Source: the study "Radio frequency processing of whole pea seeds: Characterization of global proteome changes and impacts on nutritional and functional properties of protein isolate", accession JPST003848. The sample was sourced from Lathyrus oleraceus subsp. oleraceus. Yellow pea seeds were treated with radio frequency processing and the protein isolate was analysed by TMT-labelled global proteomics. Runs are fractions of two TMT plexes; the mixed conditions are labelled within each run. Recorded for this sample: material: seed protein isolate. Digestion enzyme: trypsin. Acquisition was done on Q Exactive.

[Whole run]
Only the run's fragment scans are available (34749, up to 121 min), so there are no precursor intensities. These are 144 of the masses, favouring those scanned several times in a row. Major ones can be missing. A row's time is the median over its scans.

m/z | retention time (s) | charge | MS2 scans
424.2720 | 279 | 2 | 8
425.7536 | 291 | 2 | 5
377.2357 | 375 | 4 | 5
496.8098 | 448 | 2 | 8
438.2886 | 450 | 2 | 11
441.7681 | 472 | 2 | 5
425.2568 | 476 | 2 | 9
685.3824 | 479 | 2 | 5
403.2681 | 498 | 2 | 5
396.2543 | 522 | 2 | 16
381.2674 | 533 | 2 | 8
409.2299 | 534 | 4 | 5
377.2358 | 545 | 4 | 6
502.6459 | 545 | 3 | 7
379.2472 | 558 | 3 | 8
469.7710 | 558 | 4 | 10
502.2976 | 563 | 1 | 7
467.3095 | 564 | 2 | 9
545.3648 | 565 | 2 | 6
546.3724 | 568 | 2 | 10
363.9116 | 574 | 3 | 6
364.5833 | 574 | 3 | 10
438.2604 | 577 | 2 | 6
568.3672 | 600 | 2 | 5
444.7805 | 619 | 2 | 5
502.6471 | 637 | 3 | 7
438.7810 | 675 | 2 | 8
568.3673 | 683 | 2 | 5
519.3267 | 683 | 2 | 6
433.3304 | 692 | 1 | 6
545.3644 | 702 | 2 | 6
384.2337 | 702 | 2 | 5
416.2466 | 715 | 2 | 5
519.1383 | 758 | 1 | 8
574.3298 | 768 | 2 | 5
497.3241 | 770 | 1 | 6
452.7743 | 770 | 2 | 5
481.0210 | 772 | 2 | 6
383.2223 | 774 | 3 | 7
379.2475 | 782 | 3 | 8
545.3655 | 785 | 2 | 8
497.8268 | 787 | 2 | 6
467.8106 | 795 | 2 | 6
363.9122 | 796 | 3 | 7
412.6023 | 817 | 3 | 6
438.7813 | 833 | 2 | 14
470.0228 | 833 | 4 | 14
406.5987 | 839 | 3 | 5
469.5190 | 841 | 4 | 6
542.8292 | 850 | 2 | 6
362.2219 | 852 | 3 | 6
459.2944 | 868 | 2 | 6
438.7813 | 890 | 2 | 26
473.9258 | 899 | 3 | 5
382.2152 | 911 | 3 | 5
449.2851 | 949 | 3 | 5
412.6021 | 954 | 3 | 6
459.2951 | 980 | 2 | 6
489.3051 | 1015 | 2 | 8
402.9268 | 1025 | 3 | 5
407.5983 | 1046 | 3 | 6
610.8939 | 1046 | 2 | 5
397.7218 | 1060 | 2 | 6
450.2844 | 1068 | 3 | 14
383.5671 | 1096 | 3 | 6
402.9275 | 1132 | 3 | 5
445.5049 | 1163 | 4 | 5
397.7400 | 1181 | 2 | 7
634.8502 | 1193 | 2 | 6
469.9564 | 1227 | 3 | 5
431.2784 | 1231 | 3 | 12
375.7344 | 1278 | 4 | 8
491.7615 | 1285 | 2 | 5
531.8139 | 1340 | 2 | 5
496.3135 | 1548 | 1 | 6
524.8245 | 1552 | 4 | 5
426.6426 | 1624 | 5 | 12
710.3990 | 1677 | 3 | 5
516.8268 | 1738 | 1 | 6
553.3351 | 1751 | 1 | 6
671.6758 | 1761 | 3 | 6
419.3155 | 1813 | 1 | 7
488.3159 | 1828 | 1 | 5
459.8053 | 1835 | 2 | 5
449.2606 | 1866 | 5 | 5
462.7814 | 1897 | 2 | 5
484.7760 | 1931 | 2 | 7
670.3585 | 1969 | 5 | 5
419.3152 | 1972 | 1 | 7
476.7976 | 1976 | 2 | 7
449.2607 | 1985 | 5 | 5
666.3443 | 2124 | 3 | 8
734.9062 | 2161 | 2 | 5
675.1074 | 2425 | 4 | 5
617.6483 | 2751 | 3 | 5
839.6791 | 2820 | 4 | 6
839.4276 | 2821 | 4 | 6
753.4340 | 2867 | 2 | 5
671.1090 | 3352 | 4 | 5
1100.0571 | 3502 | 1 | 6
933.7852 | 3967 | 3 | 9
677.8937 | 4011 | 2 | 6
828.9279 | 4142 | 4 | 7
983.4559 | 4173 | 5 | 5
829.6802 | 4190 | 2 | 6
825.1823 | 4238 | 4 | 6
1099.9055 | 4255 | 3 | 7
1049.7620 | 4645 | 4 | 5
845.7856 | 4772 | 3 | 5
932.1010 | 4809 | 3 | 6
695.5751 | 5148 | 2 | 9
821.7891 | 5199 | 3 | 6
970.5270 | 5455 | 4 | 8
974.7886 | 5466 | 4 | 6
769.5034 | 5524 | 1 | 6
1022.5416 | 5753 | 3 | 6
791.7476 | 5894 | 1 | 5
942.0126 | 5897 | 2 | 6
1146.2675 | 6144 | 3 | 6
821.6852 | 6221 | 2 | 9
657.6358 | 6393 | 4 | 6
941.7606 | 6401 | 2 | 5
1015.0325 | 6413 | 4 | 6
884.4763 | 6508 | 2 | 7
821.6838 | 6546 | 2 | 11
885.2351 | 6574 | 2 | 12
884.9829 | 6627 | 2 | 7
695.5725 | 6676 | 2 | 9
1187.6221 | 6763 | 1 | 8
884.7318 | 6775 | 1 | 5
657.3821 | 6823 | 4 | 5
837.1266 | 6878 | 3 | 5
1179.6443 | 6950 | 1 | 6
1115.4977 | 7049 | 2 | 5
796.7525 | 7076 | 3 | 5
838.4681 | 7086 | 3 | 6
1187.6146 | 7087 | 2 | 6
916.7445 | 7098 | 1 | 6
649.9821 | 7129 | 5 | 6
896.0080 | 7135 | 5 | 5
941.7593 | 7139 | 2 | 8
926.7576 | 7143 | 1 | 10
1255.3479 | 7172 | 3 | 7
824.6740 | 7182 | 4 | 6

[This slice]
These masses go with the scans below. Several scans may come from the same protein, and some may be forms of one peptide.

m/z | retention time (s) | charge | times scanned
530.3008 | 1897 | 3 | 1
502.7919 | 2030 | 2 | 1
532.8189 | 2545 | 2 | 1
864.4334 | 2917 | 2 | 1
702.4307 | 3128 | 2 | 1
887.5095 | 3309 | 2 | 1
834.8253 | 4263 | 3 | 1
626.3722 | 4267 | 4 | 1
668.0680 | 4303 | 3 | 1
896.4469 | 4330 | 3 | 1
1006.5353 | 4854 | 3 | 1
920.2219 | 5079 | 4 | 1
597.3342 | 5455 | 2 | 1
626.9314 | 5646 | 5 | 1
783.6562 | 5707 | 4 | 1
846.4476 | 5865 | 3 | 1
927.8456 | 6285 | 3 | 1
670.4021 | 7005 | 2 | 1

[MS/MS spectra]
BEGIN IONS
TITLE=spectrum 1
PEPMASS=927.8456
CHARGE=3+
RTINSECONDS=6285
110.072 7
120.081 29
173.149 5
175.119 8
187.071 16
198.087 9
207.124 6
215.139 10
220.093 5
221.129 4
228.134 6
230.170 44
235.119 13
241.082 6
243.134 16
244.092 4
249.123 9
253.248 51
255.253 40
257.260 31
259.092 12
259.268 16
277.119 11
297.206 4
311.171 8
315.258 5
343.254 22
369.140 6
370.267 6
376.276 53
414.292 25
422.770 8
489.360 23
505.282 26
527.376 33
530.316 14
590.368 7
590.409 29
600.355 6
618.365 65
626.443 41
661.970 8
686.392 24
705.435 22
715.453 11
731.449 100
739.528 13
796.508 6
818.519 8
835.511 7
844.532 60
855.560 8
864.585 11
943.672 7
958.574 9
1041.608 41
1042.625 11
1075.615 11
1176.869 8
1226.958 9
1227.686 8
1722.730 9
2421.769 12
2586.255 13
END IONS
ID: (tmt)-SSTIIINTFEELEGEALDTLK(tmt) (high, 99%)
Protein: Glycosyltransferase (KIW84_053246, A0A9D5AG26)
Assignments: 120.081: imm. F; 187.071: int(EG); 215.139: int(TI); 221.129: int(TF-CO); 228.134: int(IN); 230.170: intact tag; 241.082: int(EE-H2O); 243.134: int(EL); 249.123: int(TF); 259.092: int(EE); 277.119: int(FE); 376.276: y1+; 489.360: y2+; 505.282: b3+; 590.368: a4+; 590.409: y3+; 600.355: b4-H2O+; 618.365: b4+; 705.435: y4+; 731.449: b5+; 818.519: y5+; 844.532: b6+; 958.574: b7+; 1041.608: b8-H2O+; 1075.615: y8+

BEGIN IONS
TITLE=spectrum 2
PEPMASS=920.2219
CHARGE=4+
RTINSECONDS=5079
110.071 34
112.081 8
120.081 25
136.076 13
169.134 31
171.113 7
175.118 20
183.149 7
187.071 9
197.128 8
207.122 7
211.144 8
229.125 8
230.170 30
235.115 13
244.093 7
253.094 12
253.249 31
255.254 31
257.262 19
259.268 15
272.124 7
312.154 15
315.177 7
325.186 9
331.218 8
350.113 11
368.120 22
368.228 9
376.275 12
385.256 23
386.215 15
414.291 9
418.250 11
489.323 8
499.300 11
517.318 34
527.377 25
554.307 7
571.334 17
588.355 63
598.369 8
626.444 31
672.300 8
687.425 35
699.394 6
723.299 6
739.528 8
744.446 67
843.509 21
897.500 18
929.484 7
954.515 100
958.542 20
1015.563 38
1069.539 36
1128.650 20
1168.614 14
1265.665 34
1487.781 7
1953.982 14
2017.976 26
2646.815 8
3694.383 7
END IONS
ID: (tmt)-TSVAVGVDGIFM(ox)EVHDDPLNAPVDGPTQWPLR (high, 98%)
Protein: 2-dehydro-3-deoxyphosphooctonate aldolase (KDSA, O50044)
Assignments: 110.071: imm. H; 120.081: imm. F; 169.134: int(PV-CO); 171.113: int(VA); 175.118: y1+; 183.149: int(PL-CO); 197.128: int(PV); 211.144: int(PL); 230.170: intact tag; 253.094: int(HD); 272.124: int(GVD); 312.154: int(PVD); 325.186: int(PLN); 331.218: b1+; 368.120: int(HDD); 368.228: y3-NH3+; 385.256: y3+; 418.250: b2+; 489.323: a3+; 517.318: b3+; 554.307: y4-NH3+; 571.334: y4+; 588.355: b4+; 687.425: b5+; 699.394: y5+; 744.446: b6+; 843.509: b7+; 897.500: y7+; 954.515: y8+; 958.542: b8+; 1015.563: b9+; 1069.539: y9+; 1128.650: b10+; 1168.614: y10+; 1265.665: y11+; 1953.982: b17-CH4SO+; 2017.976: b17+

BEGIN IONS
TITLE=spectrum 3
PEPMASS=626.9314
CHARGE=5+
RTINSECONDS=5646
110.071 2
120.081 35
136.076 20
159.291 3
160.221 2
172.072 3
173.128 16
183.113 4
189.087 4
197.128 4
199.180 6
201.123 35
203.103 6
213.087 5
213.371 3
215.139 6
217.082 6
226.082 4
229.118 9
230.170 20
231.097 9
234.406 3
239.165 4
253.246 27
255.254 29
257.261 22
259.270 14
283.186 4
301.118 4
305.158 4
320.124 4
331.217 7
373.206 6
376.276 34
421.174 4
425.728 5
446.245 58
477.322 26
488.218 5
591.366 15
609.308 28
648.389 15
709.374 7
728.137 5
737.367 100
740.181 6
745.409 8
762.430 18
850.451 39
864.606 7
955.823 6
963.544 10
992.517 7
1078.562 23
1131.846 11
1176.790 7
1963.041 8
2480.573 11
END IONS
ID: (tmt)-TDYQLIDISEDGFVSLLTENGNTK(tmt) (high, 99%)
Protein: Eukaryotic translation initiation factor 5A (KIW84_041609, A0A9D4XAK2)
Assignments: 120.081: imm. F; 136.076: imm. Y; 172.072: int(NG); 173.128: int(IS-CO); 183.113: int(IS-H2O); 189.087: int(SE-CO); 197.128: int(LT-H2O); 201.123: int(IS); 203.103: int(TE-CO); 213.087: int(TE-H2O); 215.139: int(LT); 217.082: int(SE); 229.118: int(ID); 230.170: intact tag; 231.097: int(TE); 239.165: y2++; 320.124: int(DGF); 331.217: b1+; 373.206: y5-NH3++; 376.276: y1+; 446.245: b2+; 477.322: y2+; 591.366: y3+; 609.308: b3+; 648.389: y4+; 709.374: a4+; 737.367: b4+; 745.409: y5-NH3+; 762.430: y5+; 850.451: b5+; 992.517: y7+; 1078.562: b7+

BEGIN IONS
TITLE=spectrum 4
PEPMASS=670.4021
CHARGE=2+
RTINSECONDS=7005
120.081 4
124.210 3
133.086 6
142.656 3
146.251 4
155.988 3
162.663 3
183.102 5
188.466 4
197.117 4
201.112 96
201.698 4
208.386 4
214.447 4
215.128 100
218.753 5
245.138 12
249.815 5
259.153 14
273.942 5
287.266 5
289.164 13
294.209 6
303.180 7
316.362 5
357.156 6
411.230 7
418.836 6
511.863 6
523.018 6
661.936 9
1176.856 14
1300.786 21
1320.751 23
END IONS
ID: none found

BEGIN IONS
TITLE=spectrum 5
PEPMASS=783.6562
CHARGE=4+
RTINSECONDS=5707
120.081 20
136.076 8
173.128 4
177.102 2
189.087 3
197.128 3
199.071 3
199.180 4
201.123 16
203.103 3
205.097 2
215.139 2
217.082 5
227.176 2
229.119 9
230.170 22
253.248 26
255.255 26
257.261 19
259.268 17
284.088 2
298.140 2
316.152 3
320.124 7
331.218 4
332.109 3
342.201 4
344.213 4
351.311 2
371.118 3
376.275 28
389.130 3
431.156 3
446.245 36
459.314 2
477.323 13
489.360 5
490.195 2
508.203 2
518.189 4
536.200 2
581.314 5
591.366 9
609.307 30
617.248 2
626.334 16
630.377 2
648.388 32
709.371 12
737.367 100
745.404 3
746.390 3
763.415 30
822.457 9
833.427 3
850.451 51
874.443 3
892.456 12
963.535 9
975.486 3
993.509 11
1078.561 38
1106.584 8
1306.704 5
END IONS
Compared with scan 3, this peptide measures about 0.98 Da heavier. Recurring here: scan 3's b3+, b4+, b5+, b7+, y1+, y2+, y3+ and y4+. Moved by the same mass: that scan's y5+ to 763.415, y7+ to 993.509.
ID: (tmt)-TDYQLIDISEDGFVSLLTEN(deam)GNTK(tmt) (high, 99%)
Protein: Eukaryotic translation initiation factor 5A (KIW84_041609, A0A9D4XAK2)
Assignments: 120.081: imm. F; 136.076: imm. Y; 173.128: int(IS-CO); 177.102: int(GF-CO); 189.087: int(SE-CO); 197.128: int(LT-H2O); 199.071: int(SE-H2O); 199.180: int(LI-CO); 201.123: int(IS); 205.097: int(GF); 215.139: int(LT); 217.082: int(SE); 227.176: int(LI); 229.119: int(ID); 230.170: intact tag; 298.140: int(DIS-H2O); 316.152: int(DIS); 320.124: int(DGF); 331.218: b1+; 332.109: int(SED); 342.201: int(LID); 376.275: y1+; 389.130: int(SEDG); 446.245: b2+; 459.314: y2-H2O+; 477.323: y2+; 581.314: a3+; 591.366: y3+; 609.307: b3+; 630.377: y4-H2O+; 648.388: y4+; 709.371: a4+; 737.367: b4+; 745.404: y5-H2O+; 746.390: y5-NH3+; 763.415: y5+; 822.457: a5+; 833.427: b5-NH3+; 850.451: b5+; 874.443: y6-H2O+; 892.456: y6+; 963.535: b6+; 975.486: y7-H2O+; 993.509: y7+; 1078.561: b7+; 1106.584: y8+; 1306.704: y10+

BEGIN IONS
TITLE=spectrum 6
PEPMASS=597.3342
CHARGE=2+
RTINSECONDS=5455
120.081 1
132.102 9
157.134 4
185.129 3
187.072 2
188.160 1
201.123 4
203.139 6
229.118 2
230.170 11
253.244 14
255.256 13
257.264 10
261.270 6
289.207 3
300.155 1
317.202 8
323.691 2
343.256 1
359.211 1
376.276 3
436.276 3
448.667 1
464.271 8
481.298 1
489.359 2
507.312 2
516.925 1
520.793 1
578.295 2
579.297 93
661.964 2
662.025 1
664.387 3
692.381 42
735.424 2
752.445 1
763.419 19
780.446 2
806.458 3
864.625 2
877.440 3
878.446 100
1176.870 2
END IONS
ID: (tmt)-SFDLADLAL (high, 99%)
Protein: glycerol kinase (KIW84_077009, A0A9D4VZA4)
Assignments: 120.081: imm. F; 132.102: y1+; 185.129: y2-H2O+; 187.072: int(AD); 201.123: int(DL-CO); 203.139: y2+; 229.118: int(DL); 230.170: intact tag; 289.207: a1+; 300.155: int(DLA); 317.202: b1+; 436.276: a2+; 464.271: b2+; 579.297: b3+; 664.387: a4+; 692.381: b4+; 735.424: a5+; 763.419: b5+; 878.446: b6+

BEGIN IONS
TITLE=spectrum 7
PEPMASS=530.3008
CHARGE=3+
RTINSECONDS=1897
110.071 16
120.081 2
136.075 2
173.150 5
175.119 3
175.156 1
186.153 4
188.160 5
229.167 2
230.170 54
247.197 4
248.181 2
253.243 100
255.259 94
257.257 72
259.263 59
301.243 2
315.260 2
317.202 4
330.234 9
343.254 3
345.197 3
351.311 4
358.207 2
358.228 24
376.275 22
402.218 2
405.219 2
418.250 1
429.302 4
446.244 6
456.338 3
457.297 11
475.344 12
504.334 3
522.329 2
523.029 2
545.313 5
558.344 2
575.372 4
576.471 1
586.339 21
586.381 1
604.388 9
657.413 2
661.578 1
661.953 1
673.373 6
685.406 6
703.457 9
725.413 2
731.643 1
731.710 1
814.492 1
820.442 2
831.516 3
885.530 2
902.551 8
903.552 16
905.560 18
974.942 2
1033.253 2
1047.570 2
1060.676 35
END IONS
ID: (tmt)-SEVQFGHAGAK(tmt) (fairly high, 90%)
Protein: ATP citrate synthase (KIW84_014433, A0A9D5BMQ5)
Assignments: 110.071: imm. H; 120.081: imm. F; 230.170: intact tag; 317.202: b1+; 376.275: y1+; 418.250: a2+; 429.302: y2-H2O+; 446.244: b2+; 504.334: y3+; 545.313: b3+; 558.344: y4-NH3+; 575.372: y4+; 673.373: b4+; 820.442: b5+

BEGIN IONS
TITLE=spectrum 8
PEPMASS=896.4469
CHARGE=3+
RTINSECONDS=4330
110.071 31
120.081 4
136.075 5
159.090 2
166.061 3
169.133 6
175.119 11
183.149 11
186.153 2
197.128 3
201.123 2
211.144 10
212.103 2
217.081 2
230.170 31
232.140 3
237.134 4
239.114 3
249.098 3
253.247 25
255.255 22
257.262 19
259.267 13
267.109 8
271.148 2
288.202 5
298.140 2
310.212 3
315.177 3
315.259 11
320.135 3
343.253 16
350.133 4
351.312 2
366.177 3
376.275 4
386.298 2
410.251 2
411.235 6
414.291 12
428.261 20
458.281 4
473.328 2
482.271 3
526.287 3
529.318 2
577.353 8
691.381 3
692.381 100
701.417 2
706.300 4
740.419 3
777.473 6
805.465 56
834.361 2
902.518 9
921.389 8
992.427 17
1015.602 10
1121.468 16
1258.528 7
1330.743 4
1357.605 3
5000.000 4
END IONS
ID: [+229.1629]-IAYDIPIVTDVHEASQC[+45.9877]EPVGR (fairly high, 90%)
Protein: 2-dehydro-3-deoxyphosphooctonate aldolase (KDSA, O50044)
Assignments: 110.071: imm. H; 136.075: imm. Y; 169.133: int(PV-CO); 175.119: y1+; 183.149: int(IP-CO); 197.128: int(PV); 201.123: int(VT); 211.144: int(IP); 217.081: int(TD); 230.170: intact tag; 232.140: y2+; 237.134: int(VH); 239.114: int(HE-CO); 249.098: int(HE-H2O); 267.109: int(HE); 310.212: int(PIV); 315.259: a1+; 343.253: b1+; 350.133: int(AYD); 366.177: int(VHE); 386.298: a2+; 410.251: y4-H2O+; 411.235: y4-NH3+; 414.291: b2+; 428.261: y4+; 526.287: int(PIVTD); 577.353: b3+; 692.381: b4+; 706.300: y6+; 777.473: a5+; 805.465: b5+; 834.361: y7+; 902.518: b6+; 921.389: y8+; 992.427: y9+; 1015.602: b7+; 1121.468: y10+; 1258.528: y11+; 1330.743: b10+; 1357.605: y12+

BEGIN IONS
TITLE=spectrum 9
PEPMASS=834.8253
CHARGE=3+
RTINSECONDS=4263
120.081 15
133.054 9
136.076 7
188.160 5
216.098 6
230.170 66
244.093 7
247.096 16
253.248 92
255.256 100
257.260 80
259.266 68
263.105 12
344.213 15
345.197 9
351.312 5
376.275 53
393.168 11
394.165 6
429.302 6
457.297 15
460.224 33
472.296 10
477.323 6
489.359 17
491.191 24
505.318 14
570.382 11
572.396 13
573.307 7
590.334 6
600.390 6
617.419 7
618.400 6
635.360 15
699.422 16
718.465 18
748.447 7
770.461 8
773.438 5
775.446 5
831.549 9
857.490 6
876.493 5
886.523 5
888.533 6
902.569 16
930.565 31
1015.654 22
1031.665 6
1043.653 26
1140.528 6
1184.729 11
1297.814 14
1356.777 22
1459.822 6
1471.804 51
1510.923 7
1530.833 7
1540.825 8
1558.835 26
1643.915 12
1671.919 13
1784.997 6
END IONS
ID: (tmt)-DDLK(tmt)LPTDDSLLTQIK(tmt) (high, 99%)
Protein: Eukaryotic translation initiation factor 5A (KIW84_041609, A0A9D4XAK2)
Assignments: 230.170: intact tag; 345.197: b1+; 376.275: y1+; 460.224: b2+; 489.359: y2+; 573.307: b3+; 600.390: y3-NH3+; 617.419: y3+; 718.465: y4+; 831.549: y5+; 902.569: a4+; 930.565: b4+; 1015.654: a5+; 1031.665: y7+; 1043.653: b5+; 1356.777: b8+; 1459.822: y11+; 1471.804: b9+; 1530.833: a10+; 1540.825: b10-H2O+; 1558.835: b10+; 1643.915: a11+; 1671.919: b11+; 1784.997: b12+

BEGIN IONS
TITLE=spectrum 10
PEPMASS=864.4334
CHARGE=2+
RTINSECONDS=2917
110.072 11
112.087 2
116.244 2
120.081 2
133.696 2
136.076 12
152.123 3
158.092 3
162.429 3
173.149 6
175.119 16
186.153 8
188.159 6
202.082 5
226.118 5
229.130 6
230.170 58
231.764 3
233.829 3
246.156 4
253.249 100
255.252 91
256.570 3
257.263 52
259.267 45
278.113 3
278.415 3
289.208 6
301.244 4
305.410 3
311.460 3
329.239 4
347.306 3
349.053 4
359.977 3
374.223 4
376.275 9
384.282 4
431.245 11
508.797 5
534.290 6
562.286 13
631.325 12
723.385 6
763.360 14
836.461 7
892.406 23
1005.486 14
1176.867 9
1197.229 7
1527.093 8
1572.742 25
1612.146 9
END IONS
ID: (tmt)-SGGMSNELYNSIAR (high, 99%)
Protein: ATP citrate synthase (KIW84_014433, A0A9D5BMQ5)
Assignments: 112.087: imm. R-NH3; 136.076: imm. Y; 158.092: y1-NH3+; 175.119: y1+; 229.130: y2-NH3+; 230.170: intact tag; 246.156: y2+; 289.208: a1+; 374.223: b2+; 431.245: b3+; 534.290: a4+; 562.286: b4+; 723.385: y6+; 763.360: b6+; 836.461: y7+; 892.406: b7+; 1005.486: b8+

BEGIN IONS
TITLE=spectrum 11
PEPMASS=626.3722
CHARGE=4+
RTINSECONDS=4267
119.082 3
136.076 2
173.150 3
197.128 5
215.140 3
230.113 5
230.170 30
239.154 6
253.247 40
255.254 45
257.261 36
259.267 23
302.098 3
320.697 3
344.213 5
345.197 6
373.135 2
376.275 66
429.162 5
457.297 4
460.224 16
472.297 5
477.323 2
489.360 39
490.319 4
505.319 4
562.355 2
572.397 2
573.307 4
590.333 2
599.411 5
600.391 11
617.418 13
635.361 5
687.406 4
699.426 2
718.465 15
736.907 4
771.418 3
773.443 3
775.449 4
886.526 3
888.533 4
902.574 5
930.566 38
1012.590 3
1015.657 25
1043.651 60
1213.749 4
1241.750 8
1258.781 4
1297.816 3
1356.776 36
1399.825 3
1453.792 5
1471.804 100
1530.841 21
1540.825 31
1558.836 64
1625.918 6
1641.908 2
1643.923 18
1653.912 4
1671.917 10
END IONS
The same neutral mass as scan 9, at another charge and at about the same time. Recurring here: scan 9's b8+, b9+, b10+, b11+, y1+, y2+, y3+ and y4+.
ID: (tmt)-DDLK(tmt)LPTDDSLLTQIK(tmt) (high, 99%)
Protein: Eukaryotic translation initiation factor 5A (KIW84_041609, A0A9D4XAK2)
Assignments: 197.128: int(LT-H2O); 215.140: int(LT); 230.113: int(TQ); 230.170: intact tag; 345.197: b1+; 376.275: y1+; 429.162: int(PTDD); 460.224: b2+; 489.360: y2+; 573.307: b3+; 599.411: y3-H2O+; 600.391: y3-NH3+; 617.418: y3+; 718.465: y4+; 902.574: a4+; 930.566: b4+; 1015.657: a5+; 1043.651: b5+; 1213.749: a7+; 1241.750: b7+; 1356.776: b8+; 1453.792: b9-H2O+; 1471.804: b9+; 1530.841: a10+; 1540.825: b10-H2O+; 1558.836: b10+; 1643.923: a11+; 1653.912: b11-H2O+; 1671.917: b11+

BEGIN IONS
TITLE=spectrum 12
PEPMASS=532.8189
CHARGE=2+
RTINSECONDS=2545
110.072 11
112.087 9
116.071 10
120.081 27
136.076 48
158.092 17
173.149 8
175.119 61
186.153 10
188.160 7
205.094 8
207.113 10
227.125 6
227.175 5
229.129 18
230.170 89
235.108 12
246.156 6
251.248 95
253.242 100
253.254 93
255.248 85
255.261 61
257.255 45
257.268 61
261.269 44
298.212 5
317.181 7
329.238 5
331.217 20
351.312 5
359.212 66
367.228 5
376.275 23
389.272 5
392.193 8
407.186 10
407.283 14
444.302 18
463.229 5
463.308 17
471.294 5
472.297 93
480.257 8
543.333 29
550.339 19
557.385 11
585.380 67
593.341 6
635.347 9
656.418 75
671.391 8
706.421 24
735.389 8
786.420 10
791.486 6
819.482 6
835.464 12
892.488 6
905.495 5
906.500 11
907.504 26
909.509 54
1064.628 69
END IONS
ID: (tmt)-ELIAYAR (high, 99%)
Protein: ATP citrate synthase (KIW84_014433, A0A9D5BMQ5)
Assignments: 112.087: imm. R-NH3; 136.076: imm. Y; 158.092: y1-NH3+; 175.119: y1+; 229.129: y2-NH3+; 230.170: intact tag; 246.156: y2+; 298.212: int(LIA); 331.217: a1+; 359.212: b1+; 392.193: y3-NH3+; 444.302: a2+; 463.229: y4-NH3+; 472.297: b2+; 480.257: y4+; 557.385: a3+; 585.380: b3+; 593.341: y5+; 656.418: b4+; 706.421: y6+; 791.486: a5+; 819.482: b5+; 1064.628: parent+

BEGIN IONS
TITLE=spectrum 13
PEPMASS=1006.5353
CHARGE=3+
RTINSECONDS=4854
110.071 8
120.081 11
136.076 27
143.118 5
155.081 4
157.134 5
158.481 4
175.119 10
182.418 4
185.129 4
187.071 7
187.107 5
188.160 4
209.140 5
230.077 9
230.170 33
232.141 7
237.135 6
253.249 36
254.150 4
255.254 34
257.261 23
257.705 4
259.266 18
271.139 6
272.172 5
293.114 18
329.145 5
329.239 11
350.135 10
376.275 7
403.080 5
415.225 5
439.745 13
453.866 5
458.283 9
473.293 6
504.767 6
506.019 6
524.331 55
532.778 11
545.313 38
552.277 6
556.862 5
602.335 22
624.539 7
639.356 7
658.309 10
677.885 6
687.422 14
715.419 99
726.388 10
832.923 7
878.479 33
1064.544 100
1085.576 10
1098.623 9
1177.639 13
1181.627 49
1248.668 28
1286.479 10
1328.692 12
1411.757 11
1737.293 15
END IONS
ID: (tmt)-VTDGIYEGIAIGGDVFPGSTLSDHVLR (high, 99%)
Protein: ATP citrate synthase (KIW84_014433, A0A9D5BMQ5)
Assignments: 110.071: imm. H; 120.081: imm. F; 136.076: imm. Y; 155.081: int(PG); 157.134: int(IA-CO); 175.119: y1+; 185.129: int(IA); 187.071: int(EG); 209.140: int(HV-CO); 230.077: int(GGD); 230.170: intact tag; 237.135: int(HV); 293.114: int(YE); 329.145: int(GGDV); 329.239: b1+; 350.135: int(YEG); 524.331: y4+; 545.313: b3+; 602.335: b4+; 639.356: y5+; 687.422: a5+; 715.419: b5+; 726.388: y6+; 878.479: b6+; 1064.544: b8+; 1177.639: b9+; 1181.627: y11+; 1248.668: b10+; 1328.692: y12+

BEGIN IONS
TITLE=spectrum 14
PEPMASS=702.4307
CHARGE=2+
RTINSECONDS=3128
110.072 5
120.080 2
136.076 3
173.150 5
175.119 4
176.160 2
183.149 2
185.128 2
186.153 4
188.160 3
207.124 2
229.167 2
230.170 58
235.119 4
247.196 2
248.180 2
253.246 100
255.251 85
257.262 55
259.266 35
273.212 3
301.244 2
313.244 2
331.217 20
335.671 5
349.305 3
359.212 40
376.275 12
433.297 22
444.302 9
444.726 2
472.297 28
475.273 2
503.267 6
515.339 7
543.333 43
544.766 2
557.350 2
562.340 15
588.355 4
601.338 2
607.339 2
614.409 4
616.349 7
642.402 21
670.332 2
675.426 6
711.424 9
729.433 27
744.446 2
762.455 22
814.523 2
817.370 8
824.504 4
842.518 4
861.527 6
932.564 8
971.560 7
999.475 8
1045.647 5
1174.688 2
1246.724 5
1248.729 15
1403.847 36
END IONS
ID: (tmt)-ELAVSIEGK(tmt) (high, 99%)
Protein: T-complex protein 1 subunit eta (KIW84_020727, A0A9D4YAC2)
Assignments: 230.170: intact tag; 331.217: a1+; 359.212: b1+; 376.275: y1+; 433.297: y2+; 444.302: a2+; 472.297: b2+; 515.339: a3+; 543.333: b3+; 562.340: y3+; 614.409: a4+; 642.402: b4+; 675.426: y4+; 711.424: b5-H2O+; 729.433: b5+; 744.446: y5-H2O+; 762.455: y5+; 814.523: a6+; 824.504: b6-H2O+; 842.518: b6+; 861.527: y6+; 932.564: y7+; 971.560: b7+; 1045.647: y8+; 1403.847: parent+

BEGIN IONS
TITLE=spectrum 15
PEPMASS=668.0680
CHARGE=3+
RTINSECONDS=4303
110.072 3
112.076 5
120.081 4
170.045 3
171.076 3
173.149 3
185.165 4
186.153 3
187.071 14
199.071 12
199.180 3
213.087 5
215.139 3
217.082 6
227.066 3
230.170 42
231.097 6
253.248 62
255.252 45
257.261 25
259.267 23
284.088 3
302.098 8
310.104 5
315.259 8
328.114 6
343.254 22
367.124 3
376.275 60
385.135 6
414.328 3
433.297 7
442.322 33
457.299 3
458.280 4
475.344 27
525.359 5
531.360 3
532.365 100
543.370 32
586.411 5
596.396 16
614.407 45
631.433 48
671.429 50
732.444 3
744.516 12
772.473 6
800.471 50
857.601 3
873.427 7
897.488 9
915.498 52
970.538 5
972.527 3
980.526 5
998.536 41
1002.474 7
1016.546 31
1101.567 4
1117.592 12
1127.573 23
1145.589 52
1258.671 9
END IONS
ID: (tmt)-LVTAGEDTELLVGVK(tmt) (high, 99%)
Protein: Translocon-associated protein subunit alpha (KIW84_074067, A0A9D4VRR0)
Assignments: 187.071: int(GE); 199.071: int(DT-H2O); 213.087: int(TE-H2O); 217.082: int(DT); 230.170: intact tag; 231.097: int(TE); 284.088: int(GED-H2O); 302.098: int(GED); 315.259: a1+; 343.254: b1+; 376.275: y1+; 414.328: a2+; 442.322: b2+; 475.344: y2+; 525.359: b3-H2O+; 532.365: y3+; 543.370: b3+; 586.411: a4+; 596.396: b4-H2O+; 614.407: b4+; 631.433: y4+; 671.429: b5+; 744.516: y5+; 772.473: a6+; 800.471: b6+; 857.601: y6+; 897.488: b7-H2O+; 915.498: b7+; 998.536: b8-H2O+; 1016.546: b8+; 1117.592: a9+; 1127.573: b9-H2O+; 1145.589: b9+; 1258.671: b10+

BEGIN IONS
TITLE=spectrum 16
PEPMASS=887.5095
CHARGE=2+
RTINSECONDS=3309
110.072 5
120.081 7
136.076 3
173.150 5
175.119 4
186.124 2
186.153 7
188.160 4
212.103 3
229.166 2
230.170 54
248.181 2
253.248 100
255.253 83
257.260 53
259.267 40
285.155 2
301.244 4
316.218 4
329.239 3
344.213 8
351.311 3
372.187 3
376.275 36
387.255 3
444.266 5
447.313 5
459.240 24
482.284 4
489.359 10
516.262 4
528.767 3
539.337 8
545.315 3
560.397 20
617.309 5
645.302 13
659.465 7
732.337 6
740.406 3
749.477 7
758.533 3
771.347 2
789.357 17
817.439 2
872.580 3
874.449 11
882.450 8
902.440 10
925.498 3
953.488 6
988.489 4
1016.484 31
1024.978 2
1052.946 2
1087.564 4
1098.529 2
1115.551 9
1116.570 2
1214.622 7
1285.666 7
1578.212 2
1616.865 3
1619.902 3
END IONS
ID: (tmt)-NDGESGLNVVAIK(tmt) (high, 99%)
Protein: Translocon-associated protein subunit alpha (KIW84_074067, A0A9D4VRR0)
Assignments: 230.170: intact tag; 285.155: int(GLN); 316.218: a1+; 344.213: b1+; 372.187: int(SGLN); 376.275: y1+; 459.240: b2+; 489.359: y2+; 516.262: b3+; 560.397: y3+; 617.309: a4+; 645.302: b4+; 659.465: y4+; 732.337: b5+; 758.533: y5+; 771.347: b6-H2O+; 789.357: b6+; 872.580: y6+; 874.449: a7+; 902.440: b7+; 988.489: a8+; 1016.484: b8+; 1087.564: a9+; 1098.529: b9-NH3+; 1115.551: b9+; 1214.622: b10+; 1285.666: b11+

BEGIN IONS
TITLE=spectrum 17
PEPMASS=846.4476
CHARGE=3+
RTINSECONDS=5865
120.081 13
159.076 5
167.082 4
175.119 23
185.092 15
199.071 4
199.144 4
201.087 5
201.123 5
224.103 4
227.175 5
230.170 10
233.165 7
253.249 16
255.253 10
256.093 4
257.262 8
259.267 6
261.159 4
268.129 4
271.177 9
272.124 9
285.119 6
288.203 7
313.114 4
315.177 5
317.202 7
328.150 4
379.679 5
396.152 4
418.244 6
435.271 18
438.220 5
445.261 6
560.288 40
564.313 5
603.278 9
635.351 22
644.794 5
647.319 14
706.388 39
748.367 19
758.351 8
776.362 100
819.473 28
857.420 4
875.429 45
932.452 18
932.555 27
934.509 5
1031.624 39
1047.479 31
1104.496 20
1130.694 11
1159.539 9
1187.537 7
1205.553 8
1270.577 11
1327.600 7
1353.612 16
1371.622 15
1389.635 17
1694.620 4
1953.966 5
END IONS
ID: (tmt)-SQDSEVGDGTTTVVLLAAEFLR (high, 99%)
Protein: T-complex protein 1 subunit eta (KIW84_020727, A0A9D4YAC2)
Assignments: 120.081: imm. F; 159.076: int(GT); 175.119: y1+; 199.144: int(VV); 201.087: int(AE); 201.123: int(TV); 227.175: int(LL); 230.170: intact tag; 233.165: int(FL-CO); 261.159: int(FL); 271.177: y2-NH3+; 272.124: int(VGD); 288.203: y2+; 317.202: b1+; 418.244: y3-NH3+; 435.271: y3+; 445.261: b2+; 560.288: b3+; 564.313: y4+; 635.351: y5+; 647.319: b4+; 706.388: y6+; 748.367: a5+; 758.351: b5-H2O+; 776.362: b5+; 819.473: y7+; 857.420: b6-H2O+; 875.429: b6+; 932.452: b7+; 932.555: y8+; 1031.624: y9+; 1047.479: b8+; 1104.496: b9+; 1130.694: y10+; 1187.537: b10-H2O+; 1205.553: b10+; 1389.635: b12-H2O+

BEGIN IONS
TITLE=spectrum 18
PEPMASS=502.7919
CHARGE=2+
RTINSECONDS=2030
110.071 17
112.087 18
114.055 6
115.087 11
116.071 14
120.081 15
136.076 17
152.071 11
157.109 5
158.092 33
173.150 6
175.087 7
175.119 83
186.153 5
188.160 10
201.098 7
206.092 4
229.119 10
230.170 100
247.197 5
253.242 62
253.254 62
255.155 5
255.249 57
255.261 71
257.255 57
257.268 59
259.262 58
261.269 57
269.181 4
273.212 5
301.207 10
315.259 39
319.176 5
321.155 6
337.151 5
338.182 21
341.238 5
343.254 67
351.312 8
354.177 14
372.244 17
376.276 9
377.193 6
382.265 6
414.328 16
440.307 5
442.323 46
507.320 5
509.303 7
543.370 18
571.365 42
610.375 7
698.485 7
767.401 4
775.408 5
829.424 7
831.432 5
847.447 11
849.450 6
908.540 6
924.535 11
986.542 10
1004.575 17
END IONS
ID: not identified

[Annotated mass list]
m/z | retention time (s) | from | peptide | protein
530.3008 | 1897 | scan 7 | (tmt)-SEVQFGHAGAK(tmt) | ATP citrate synthase (A0A9D5BMQ5)
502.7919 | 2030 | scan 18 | no label | -
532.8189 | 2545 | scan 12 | (tmt)-ELIAYAR | ATP citrate synthase (A0A9D5BMQ5)
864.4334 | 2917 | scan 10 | (tmt)-SGGMSNELYNSIAR | ATP citrate synthase (A0A9D5BMQ5)
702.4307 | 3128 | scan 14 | (tmt)-ELAVSIEGK(tmt) | T-complex protein 1 subunit eta (A0A9D4YAC2)
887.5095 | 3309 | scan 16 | (tmt)-NDGESGLNVVAIK(tmt) | Translocon-associated protein subunit alpha (A0A9D4VRR0)
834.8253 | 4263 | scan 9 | (tmt)-DDLK(tmt)LPTDDSLLTQIK(tmt) | Eukaryotic translation initiation factor 5A (A0A9D4XAK2)
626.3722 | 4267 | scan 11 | (tmt)-DDLK(tmt)LPTDDSLLTQIK(tmt) | Eukaryotic translation initiation factor 5A (A0A9D4XAK2)
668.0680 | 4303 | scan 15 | (tmt)-LVTAGEDTELLVGVK(tmt) | Translocon-associated protein subunit alpha (A0A9D4VRR0)
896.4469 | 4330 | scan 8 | [+229.1629]-IAYDIPIVTDVHEASQC[+45.9877]EPVGR | KDSA
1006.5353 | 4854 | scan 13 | (tmt)-VTDGIYEGIAIGGDVFPGSTLSDHVLR | ATP citrate synthase (A0A9D5BMQ5)
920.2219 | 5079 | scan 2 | (tmt)-TSVAVGVDGIFM(ox)EVHDDPLNAPVDGPTQWPLR | KDSA
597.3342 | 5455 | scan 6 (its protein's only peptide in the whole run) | (tmt)-SFDLADLAL | glycerol kinase (A0A9D4VZA4) (rests on one peptide)
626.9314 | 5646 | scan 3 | (tmt)-TDYQLIDISEDGFVSLLTENGNTK(tmt) | Eukaryotic translation initiation factor 5A (A0A9D4XAK2)
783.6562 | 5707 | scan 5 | (tmt)-TDYQLIDISEDGFVSLLTEN(deam)GNTK(tmt) | Eukaryotic translation initiation factor 5A (A0A9D4XAK2)
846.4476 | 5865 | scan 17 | (tmt)-SQDSEVGDGTTTVVLLAAEFLR | T-complex protein 1 subunit eta (A0A9D4YAC2)
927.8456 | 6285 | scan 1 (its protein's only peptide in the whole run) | (tmt)-SSTIIINTFEELEGEALDTLK(tmt) | Glycosyltransferase (A0A9D5AG26) (rests on one peptide)
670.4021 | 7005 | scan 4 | no label | -

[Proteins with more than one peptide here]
- Scans 2 and 8: 2 peptides of 2-dehydro-3-deoxyphosphooctonate aldolase (KDSA, O50044). These scans cover residues 84-105 and 228-259 of its 290 residues.
- Scans 3, 5, 9 and 11: 2 peptides of Eukaryotic translation initiation factor 5A (KIW84_041609, A0A9D4XAK2). These scans cover residues 89-128 of its 160 residues.
- Scans 7, 10, 12 and 13: 4 peptides of ATP citrate synthase (KIW84_014433, A0A9D5BMQ5). These scans cover residues 121-127, 176-216 and 267-277 of its 608 residues.
- Scans 14 and 17: 2 peptides of T-complex protein 1 subunit eta (KIW84_020727, A0A9D4YAC2). These scans cover residues 88-109 and 141-149 of its 561 residues.
- Scans 15 and 16: 2 peptides of Translocon-associated protein subunit alpha (KIW84_074067, A0A9D4VRR0). These scans cover residues 77-104 of its 257 residues.